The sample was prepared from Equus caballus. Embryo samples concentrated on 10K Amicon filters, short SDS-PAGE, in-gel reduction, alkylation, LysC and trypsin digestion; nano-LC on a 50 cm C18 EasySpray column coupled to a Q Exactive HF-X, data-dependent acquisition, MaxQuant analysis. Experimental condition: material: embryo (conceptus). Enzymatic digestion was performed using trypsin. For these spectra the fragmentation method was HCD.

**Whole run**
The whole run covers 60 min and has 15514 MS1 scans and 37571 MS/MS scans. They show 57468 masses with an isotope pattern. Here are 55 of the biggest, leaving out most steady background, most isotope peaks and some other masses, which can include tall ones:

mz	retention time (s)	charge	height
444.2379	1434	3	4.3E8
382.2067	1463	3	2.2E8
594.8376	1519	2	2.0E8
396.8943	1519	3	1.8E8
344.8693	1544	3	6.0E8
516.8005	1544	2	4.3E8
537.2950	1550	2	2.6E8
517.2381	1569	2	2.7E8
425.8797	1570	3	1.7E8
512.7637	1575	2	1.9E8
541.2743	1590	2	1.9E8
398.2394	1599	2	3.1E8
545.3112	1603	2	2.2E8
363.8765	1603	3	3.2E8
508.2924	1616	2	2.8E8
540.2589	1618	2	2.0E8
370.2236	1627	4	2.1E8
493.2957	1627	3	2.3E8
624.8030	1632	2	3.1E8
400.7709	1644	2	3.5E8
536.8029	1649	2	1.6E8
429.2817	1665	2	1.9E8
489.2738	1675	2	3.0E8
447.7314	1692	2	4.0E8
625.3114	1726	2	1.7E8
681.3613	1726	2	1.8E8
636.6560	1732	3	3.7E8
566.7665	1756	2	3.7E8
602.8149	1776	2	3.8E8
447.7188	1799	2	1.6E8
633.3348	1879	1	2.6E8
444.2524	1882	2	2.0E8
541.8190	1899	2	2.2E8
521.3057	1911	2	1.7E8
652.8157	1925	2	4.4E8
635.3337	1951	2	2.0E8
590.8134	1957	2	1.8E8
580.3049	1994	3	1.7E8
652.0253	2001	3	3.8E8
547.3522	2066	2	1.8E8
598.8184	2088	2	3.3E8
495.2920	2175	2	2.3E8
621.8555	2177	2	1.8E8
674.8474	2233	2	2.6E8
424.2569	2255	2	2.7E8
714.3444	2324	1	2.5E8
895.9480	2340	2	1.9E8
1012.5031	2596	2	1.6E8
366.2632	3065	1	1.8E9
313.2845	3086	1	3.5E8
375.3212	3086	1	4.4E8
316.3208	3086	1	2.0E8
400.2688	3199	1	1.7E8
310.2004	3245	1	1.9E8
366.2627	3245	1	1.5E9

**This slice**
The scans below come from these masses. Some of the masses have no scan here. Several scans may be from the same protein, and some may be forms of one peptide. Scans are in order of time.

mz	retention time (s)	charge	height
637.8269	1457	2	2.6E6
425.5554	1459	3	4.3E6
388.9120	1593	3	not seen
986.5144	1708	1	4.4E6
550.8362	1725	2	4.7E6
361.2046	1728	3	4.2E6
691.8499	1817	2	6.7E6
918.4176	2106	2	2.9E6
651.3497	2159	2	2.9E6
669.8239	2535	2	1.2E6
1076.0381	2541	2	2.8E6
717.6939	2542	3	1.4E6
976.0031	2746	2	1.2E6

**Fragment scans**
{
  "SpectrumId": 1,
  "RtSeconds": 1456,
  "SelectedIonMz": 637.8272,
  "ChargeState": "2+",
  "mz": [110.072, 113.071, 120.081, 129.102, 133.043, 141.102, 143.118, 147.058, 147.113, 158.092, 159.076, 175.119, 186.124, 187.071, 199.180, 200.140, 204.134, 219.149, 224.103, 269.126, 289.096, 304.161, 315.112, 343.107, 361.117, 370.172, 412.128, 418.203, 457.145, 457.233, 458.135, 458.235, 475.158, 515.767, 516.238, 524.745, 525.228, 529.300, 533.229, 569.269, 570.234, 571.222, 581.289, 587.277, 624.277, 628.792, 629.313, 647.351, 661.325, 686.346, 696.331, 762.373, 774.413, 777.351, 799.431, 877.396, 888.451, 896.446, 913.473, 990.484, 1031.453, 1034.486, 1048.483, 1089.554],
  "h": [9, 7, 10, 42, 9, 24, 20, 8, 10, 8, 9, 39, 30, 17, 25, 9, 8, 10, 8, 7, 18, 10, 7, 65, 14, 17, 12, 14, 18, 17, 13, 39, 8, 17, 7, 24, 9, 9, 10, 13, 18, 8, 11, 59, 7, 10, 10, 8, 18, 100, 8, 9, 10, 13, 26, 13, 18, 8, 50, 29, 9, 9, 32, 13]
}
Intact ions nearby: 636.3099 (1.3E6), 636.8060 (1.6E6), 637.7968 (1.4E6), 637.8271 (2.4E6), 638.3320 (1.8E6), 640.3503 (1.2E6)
Peak identities: 133.043 is imm(C(cam)), 158.092 is y1-NH3, 175.119 is y1, 199.180 is a2, 304.161 is y2, 418.203 is y3, 524.745 is y8++, 533.229 is y4, 581.289 is y9++, 629.313 is prec-NH3++, 661.325 is y5, 774.413 is y6, 888.451 is y7, 1031.453 is y8-NH3, 1048.483 is y8
Proposed peptides:
* IIC[Carbamidomethyl]NIKDNER	0.99
From: Thioredoxin reductase 1, cytoplasmic (TXNRD1, A0A9L0S254)

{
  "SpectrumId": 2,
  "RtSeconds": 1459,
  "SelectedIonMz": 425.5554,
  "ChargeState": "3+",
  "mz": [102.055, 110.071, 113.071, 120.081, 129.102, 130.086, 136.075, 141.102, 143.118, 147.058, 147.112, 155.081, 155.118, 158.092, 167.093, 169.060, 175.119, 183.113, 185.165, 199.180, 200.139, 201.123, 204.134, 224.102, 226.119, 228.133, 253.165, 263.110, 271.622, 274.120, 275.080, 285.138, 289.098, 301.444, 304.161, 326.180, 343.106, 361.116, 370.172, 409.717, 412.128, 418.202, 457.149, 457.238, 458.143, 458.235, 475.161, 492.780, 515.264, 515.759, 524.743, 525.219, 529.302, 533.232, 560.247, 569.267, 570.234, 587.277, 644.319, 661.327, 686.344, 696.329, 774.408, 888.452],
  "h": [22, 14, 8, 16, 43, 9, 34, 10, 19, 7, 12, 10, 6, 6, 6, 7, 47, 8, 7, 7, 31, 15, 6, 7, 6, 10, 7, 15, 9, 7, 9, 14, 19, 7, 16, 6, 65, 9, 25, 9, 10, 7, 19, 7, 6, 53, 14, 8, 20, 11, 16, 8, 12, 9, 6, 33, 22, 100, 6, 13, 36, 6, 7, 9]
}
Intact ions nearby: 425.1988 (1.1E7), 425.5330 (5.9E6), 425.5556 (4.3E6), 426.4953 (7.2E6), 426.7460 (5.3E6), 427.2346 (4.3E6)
Same neutral mass as scan 1, in a different charge state and at about the same time. The peaks in common include that scan's y1, y2, y3, y4, y5, y6, y7 and y8++.
Peak identities: 102.055 is imm(E), 158.092 is y1-NH3, 175.119 is y1, 199.180 is a2, 304.161 is y2, 418.202 is y3, 524.743 is y8++, 533.232 is y4, 661.327 is y5, 774.408 is y6, 888.452 is y7
Proposed peptides:
* IIC[Carbamidomethyl]NIKDNER	0.90
From: Thioredoxin reductase 1, cytoplasmic (TXNRD1, A0A9L0S254)

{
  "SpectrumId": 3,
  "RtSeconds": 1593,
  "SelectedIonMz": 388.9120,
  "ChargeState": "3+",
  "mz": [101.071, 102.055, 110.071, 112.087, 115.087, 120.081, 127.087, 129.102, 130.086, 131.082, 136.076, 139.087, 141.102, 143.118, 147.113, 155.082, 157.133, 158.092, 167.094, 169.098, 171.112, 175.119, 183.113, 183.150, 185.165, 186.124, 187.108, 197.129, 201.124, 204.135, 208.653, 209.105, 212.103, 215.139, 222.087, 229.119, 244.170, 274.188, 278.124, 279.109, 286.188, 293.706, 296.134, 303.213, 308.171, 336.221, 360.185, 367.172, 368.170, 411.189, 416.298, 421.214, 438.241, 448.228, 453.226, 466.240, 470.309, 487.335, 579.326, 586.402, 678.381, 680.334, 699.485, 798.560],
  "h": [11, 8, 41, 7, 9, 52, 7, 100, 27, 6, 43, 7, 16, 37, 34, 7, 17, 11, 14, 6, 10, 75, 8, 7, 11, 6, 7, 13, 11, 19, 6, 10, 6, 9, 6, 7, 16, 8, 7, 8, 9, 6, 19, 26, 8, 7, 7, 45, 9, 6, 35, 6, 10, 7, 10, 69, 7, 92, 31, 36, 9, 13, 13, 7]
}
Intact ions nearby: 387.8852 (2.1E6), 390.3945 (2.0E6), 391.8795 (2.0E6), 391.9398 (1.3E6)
Peak identities: 110.071 is imm(H), 112.087 is imm(R-NH3), 131.082 is a1, 143.118 is AV-CO internal, 158.092 is y1-NH3, 171.112 is AV internal, 175.119 is y1, 208.653 is y3++, 209.105 is HA internal, 244.170 is y4++, 278.124 is b2-H2O, 286.188 is y2-NH3, 293.706 is y5++, 296.134 is b2, 303.213 is y2, 308.171 is HAV internal, 336.221 is y9+++, 367.172 is b3, 416.298 is y3, 448.228 is b4-H2O, 466.240 is b4, 470.309 is y4-NH3, 487.335 is y4, 579.326 is b5, 586.402 is y5, 699.485 is y6, 798.560 is y7
Proposed peptides:
* [Carbamidomethyl]-THAVLVALKR	0.45
* TH[Carbamidomethyl]AVLVALKR	0.25
Same sequence; the site is what is uncertain.
From: Proteasome subunit alpha type (PSMA1, F6WZW6), if the peptide is right

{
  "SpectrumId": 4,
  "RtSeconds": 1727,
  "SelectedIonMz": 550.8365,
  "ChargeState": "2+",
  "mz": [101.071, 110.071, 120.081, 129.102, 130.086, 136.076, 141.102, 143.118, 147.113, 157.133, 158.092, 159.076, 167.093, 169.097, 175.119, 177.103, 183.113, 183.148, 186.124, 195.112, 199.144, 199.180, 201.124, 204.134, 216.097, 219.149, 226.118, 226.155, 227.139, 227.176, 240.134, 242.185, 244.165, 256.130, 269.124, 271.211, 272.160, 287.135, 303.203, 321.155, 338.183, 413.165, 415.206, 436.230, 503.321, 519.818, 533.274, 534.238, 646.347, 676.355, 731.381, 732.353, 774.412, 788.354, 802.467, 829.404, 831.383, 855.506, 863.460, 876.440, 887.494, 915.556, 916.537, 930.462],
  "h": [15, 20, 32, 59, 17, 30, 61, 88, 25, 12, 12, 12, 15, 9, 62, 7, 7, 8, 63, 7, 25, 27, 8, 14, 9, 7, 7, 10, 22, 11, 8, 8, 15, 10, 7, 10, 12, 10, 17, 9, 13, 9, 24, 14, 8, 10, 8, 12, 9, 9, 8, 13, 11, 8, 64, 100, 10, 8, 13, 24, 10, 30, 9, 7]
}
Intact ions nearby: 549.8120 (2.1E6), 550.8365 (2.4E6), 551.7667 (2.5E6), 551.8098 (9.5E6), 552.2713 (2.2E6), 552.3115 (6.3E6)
Peak identities: 129.102 is y1-H2O, 130.086 is y1-NH3, 147.113 is y1, 186.124 is b1, 271.211 is a2, 303.203 is y3, 503.321 is y5, 802.467 is y8, 855.506 is b8, 915.556 is y9
Proposed peptides:
* [Carbamidomethyl]-KIGLETVGVK	0.50
* K[Carbamidomethyl]IGLETVGVK	0.40
Same sequence; the site is what is uncertain.
From: Thioredoxin reductase 1, cytoplasmic (TXNRD1, A0A9L0S254)

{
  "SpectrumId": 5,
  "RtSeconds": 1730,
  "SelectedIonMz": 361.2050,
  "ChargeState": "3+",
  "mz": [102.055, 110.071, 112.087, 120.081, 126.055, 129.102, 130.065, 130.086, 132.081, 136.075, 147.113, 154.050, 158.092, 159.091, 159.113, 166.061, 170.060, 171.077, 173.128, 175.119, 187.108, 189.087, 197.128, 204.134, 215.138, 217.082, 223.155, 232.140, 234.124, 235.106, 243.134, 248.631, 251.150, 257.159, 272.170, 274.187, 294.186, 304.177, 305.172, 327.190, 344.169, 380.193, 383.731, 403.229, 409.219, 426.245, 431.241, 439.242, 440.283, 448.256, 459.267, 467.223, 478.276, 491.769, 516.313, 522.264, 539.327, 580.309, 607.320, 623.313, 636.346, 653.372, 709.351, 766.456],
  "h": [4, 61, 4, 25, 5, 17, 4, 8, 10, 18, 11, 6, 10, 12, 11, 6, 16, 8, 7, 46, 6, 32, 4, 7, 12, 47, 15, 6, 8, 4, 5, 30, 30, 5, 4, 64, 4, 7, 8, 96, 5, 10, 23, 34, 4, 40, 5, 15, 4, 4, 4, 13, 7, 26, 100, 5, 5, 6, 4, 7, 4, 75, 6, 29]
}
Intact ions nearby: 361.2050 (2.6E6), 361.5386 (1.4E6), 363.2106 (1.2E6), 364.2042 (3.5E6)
Peak identities: 102.055 is imm(E), 110.071 is imm(H), 112.087 is imm(R-NH3), 158.092 is y1-NH3, 159.113 is a2, 175.119 is y1, 187.108 is b2, 189.087 is SE-CO internal, 215.138 is EL-CO internal, 217.082 is SE internal, 223.155 is LH-CO internal, 243.134 is EL internal, 251.150 is LH internal, 257.159 is y2-NH3, 274.187 is y2, 327.190 is y5++, 380.193 is ELH internal, 383.731 is y6++, 403.229 is y3, 448.256 is y7++, 467.223 is SELH internal, 491.769 is y8++, 516.313 is y4, 636.346 is y5-NH3, 653.372 is y5, 766.456 is y6
Proposed peptides:
* VSELHLEVR	0.99
From: Protein kinase C and casein kinase substrate in neurons 2 (PACSIN2, A0A9L0T362)

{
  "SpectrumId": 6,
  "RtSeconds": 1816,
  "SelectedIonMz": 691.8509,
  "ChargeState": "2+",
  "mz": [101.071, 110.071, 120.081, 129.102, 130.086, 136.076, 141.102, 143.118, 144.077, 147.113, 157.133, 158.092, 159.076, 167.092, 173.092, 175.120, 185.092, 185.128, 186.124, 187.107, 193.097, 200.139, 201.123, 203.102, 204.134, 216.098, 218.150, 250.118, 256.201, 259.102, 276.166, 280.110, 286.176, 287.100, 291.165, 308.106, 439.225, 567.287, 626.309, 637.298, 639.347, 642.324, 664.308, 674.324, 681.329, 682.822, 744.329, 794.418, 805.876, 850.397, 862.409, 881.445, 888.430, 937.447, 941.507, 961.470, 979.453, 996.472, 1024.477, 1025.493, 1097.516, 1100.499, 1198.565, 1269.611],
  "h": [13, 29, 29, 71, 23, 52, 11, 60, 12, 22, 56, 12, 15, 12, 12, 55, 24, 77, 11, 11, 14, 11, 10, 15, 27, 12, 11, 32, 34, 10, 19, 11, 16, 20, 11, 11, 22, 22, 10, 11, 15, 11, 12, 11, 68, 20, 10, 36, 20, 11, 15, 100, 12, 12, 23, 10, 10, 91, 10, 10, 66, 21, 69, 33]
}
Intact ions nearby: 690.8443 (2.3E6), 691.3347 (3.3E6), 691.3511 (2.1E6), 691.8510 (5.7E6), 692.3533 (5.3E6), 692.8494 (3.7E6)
Peak identities: 101.071 is imm(Q), 136.076 is imm(Y), 157.133 is a2, 158.092 is y1-NH3, 173.092 is AT internal, 175.120 is y1, 185.092 is TT-H2O internal, 185.128 is b2, 201.123 is SL internal, 203.102 is TT internal, 276.166 is y2, 286.176 is b3, 439.225 is y3, 567.287 is y4, 664.308 is y5-NH3, 681.329 is y5, 794.418 is y6, 881.445 is y7, 979.453 is y8-NH3, 996.472 is y8, 1097.516 is y9, 1198.565 is y10, 1269.611 is y11
Proposed peptides:
* IATTDSLNQYTR	0.99
From: Kynurenine--oxoglutarate transaminase 3 (KYAT3, A0A3Q2HAK8)

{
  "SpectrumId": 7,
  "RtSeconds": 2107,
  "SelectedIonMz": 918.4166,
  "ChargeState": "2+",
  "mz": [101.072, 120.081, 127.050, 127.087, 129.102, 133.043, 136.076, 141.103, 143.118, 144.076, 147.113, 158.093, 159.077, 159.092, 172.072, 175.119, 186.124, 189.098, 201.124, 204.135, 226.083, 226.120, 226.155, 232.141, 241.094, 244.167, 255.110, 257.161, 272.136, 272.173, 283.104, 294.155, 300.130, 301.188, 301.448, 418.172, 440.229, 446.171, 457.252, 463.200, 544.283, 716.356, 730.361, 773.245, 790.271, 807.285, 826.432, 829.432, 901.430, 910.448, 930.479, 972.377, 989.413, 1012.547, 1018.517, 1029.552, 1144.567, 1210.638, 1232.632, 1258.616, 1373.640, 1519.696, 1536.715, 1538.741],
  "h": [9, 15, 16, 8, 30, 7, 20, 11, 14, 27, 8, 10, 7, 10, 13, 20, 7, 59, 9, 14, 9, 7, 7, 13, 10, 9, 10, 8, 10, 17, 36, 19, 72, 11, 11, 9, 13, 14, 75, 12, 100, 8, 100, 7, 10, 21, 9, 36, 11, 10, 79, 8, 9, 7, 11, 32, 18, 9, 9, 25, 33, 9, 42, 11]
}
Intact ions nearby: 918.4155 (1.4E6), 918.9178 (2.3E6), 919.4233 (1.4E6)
Peak identities: 101.072 is imm(Q), 136.076 is imm(Y), 144.076 is a1, 158.093 is y1-NH3, 159.092 is imm(W), 172.072 is b1, 175.119 is y1, 201.124 is VT internal, 226.120 is PQ internal, 232.141 is y2, 272.136 is a2, 283.104 is b2-NH3, 300.130 is b2, 440.229 is y4-NH3, 446.171 is b3-NH3, 457.252 is y4, 463.200 is b3, 544.283 is y5, 730.361 is y6, 790.271 is b6-NH3, 807.285 is b6, 829.432 is y7, 930.479 is y8, 1029.552 is y9, 1144.567 is y10, 1258.616 is y11, 1373.640 is y12, 1519.696 is y13-NH3, 1536.715 is y13
Proposed peptides:
* [Carbamidomethyl]-NQYDNDVTVWSPQGR	0.80
From: Proteasome subunit alpha type (PSMA1, F6WZW6), if the peptide is right

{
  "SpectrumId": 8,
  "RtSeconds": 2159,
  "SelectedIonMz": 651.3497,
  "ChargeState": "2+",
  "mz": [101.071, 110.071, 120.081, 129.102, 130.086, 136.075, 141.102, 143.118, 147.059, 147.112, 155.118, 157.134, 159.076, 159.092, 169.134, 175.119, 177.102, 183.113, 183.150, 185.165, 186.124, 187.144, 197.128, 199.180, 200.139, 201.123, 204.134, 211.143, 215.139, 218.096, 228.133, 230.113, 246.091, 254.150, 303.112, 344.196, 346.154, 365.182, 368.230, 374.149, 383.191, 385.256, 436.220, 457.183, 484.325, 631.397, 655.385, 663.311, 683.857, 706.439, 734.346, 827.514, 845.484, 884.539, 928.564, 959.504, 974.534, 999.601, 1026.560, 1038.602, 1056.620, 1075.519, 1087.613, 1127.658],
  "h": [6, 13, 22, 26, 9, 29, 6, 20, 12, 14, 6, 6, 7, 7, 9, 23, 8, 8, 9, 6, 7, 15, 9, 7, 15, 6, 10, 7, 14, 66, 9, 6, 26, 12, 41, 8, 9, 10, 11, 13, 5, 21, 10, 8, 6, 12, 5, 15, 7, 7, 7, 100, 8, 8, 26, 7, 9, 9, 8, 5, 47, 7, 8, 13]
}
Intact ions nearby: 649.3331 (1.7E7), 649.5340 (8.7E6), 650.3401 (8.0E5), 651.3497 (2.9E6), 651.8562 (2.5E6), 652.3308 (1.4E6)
Peak identities: 120.081 is imm(F), 147.059 is a1, 169.134 is PV-CO internal, 175.119 is y1, 183.150 is PL-CO internal, 197.128 is PV internal, 211.143 is PL internal, 218.096 is a2, 230.113 is GAT internal, 246.091 is b2, 303.112 is b3, 344.196 is PVF internal, 346.154 is a4, 368.230 is y3-NH3, 374.149 is b4, 385.256 is y3, 457.183 is b5-H2O, 484.325 is y4, 631.397 is y5, 827.514 is y7, 928.564 is y8, 999.601 is y9, 1038.602 is y10-H2O, 1056.620 is y10, 1127.658 is y11
Proposed peptides:
* [Carbamyl]-MAGATPVFVPLR	0.85
From: Kynurenine--oxoglutarate transaminase 3 (KYAT3, A0A3Q2HAK8)

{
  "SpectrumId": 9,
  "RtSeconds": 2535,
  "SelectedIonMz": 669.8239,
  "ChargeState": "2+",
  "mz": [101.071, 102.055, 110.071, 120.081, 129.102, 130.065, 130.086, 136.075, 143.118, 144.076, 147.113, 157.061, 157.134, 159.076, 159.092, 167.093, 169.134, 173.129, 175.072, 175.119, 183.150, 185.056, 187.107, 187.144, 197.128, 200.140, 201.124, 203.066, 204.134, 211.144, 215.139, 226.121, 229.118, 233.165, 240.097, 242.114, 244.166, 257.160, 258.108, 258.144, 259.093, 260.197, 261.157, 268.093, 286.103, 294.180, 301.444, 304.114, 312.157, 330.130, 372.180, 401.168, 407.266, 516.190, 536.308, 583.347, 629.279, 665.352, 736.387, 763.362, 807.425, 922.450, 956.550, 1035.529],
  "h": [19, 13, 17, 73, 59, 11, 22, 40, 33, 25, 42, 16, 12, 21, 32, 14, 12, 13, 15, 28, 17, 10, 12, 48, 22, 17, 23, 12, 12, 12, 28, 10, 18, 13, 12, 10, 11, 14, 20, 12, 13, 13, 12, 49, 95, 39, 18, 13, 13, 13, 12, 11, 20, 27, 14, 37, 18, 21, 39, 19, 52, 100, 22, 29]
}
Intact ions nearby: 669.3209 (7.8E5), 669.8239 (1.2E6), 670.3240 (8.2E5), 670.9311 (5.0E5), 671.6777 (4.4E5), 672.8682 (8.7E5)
Peak identities: 102.055 is imm(E), 120.081 is imm(F), 129.102 is y1-H2O, 130.086 is y1-NH3, 147.113 is y1, 175.072 is a2, 185.056 is b2-H2O, 203.066 is b2, 258.108 is DAA internal, 286.103 is b3-H2O, 294.180 is y2, 304.114 is b3, 330.130 is AEE internal, 401.168 is AAEE internal, 407.266 is y3, 536.308 is y4, 665.352 is y5, 736.387 is y6, 807.425 is y7, 922.450 is y8, 1035.529 is y9
Proposed peptides:
* DSTLDAAEEIFK	0.99
From: Kynurenine--oxoglutarate transaminase 3 (KYAT3, A0A3Q2HAK8)

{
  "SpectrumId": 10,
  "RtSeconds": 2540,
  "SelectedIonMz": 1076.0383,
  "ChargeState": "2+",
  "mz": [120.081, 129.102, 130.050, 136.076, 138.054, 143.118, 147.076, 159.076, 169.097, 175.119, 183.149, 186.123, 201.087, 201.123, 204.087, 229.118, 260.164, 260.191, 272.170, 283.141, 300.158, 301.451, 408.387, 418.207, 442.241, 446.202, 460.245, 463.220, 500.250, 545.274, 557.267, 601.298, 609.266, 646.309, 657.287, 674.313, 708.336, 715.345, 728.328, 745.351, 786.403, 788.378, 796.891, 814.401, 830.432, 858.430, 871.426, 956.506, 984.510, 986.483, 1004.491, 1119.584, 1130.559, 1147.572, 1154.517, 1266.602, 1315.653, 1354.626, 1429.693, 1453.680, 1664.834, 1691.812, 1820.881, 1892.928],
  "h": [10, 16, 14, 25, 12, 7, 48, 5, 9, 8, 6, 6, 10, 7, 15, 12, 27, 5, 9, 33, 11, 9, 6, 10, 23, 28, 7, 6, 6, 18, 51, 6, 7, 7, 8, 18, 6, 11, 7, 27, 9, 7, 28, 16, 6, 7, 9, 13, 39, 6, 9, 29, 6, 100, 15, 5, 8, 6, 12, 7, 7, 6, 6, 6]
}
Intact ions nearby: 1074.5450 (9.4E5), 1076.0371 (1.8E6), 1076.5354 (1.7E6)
Peak identities: 130.050 is y1-NH3, 136.076 is imm(Y), 147.076 is y1, 159.076 is GT internal, 169.097 is PA internal, 201.087 is EA internal, 201.123 is TV internal, 229.118 is LD internal, 260.164 is y2, 283.141 is PAN internal, 300.158 is VEA internal, 442.241 is b4, 446.202 is YPAN internal, 460.245 is y4, 463.220 is YVEA internal, 545.274 is PANYV internal, 557.267 is b5, 674.313 is PANYVE internal, 715.345 is b7, 788.378 is b15-NH3++, 796.891 is b15++, 814.401 is b8, 871.426 is b9, 984.510 is b10, 986.483 is y9-H2O, 1004.491 is y9, 1119.584 is a11, 1130.559 is b11-NH3, 1147.572 is b11, 1315.653 is b13, 1429.693 is b14, 1691.812 is b16, 1820.881 is b17
Proposed peptides:
* GRLDN[Deamidated]GTVGLYPANYVEAIQ	0.98
From: Protein kinase C and casein kinase substrate in neurons 2 (PACSIN2, A0A9L0T362)

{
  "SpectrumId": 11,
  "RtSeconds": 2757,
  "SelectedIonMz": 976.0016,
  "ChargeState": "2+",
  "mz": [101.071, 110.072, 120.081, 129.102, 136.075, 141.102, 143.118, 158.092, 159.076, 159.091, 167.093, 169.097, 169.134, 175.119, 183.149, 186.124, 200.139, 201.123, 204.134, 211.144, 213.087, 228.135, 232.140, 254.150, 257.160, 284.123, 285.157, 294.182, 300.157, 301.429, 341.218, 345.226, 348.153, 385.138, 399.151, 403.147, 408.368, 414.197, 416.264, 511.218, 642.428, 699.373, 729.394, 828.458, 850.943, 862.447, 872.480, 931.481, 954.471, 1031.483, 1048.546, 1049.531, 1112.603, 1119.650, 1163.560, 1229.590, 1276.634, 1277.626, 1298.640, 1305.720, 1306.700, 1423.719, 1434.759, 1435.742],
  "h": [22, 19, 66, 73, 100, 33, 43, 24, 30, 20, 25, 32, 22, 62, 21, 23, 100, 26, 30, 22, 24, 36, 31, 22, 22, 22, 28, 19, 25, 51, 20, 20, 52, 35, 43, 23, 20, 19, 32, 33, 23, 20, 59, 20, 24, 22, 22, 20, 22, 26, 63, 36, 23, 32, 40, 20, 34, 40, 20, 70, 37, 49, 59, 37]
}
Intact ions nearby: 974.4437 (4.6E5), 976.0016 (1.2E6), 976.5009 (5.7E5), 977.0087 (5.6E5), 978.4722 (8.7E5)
Peak identities: 136.075 is imm(Y), 158.092 is y1-NH3, 175.119 is y1, 232.140 is y2, 300.157 is IEG internal, 345.226 is y3, 385.138 is b4-H2O, 403.147 is b4, 416.264 is y4, 642.428 is y6, 1119.650 is y10, 1305.720 is y12, 1434.759 is y13
Proposed peptides:
* GDETIEGEYNTVLLAIGR selected as M+1	0.90
From: Thioredoxin reductase 1, cytoplasmic (TXNRD1, A0A9L0S254)

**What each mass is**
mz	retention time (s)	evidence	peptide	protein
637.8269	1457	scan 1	IIC[Carbamidomethyl]NIKDNER	TXNRD1
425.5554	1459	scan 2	IIC[Carbamidomethyl]NIKDNER	TXNRD1
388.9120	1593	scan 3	[Carbamidomethyl]-THAVLVALKR (only a guess)	PSMA1, if the peptide is right
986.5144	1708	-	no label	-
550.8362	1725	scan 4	[Carbamidomethyl]-KIGLETVGVK (site uncertain)	TXNRD1
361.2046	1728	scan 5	VSELHLEVR	PACSIN2
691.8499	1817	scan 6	IATTDSLNQYTR	KYAT3
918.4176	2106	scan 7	[Carbamidomethyl]-NQYDNDVTVWSPQGR (uncertain)	PSMA1, if the peptide is right
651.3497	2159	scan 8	[Carbamyl]-MAGATPVFVPLR	KYAT3
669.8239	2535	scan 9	DSTLDAAEEIFK	KYAT3
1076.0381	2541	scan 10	GRLDN[Deamidated]GTVGLYPANYVEAIQ	PACSIN2
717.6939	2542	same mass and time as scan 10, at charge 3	GRLDN[Deamidated]GTVGLYPANYVEAIQ	PACSIN2
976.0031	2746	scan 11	GDETIEGEYNTVLLAIGR selected as M+1	TXNRD1

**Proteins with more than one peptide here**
- Scans 1, 2, 4 and 11: 3 peptides of Thioredoxin reductase 1, cytoplasmic (TXNRD1, A0A9L0S254). These scans cover residues 390-407, 413-422 and 539-548 of its 601 residues.
- Scans 5 and 10: 2 peptides of Protein kinase C and casein kinase substrate in neurons 2 (PACSIN2, A0A9L0T362). These scans cover residues 141-149 and 515-534 of its 534 residues.
- Scans 6, 8 and 9: 3 peptides of Kynurenine--oxoglutarate transaminase 3 (KYAT3, A0A3Q2HAK8). These scans cover residues 144-155, 224-235 and 493-504 of its 511 residues.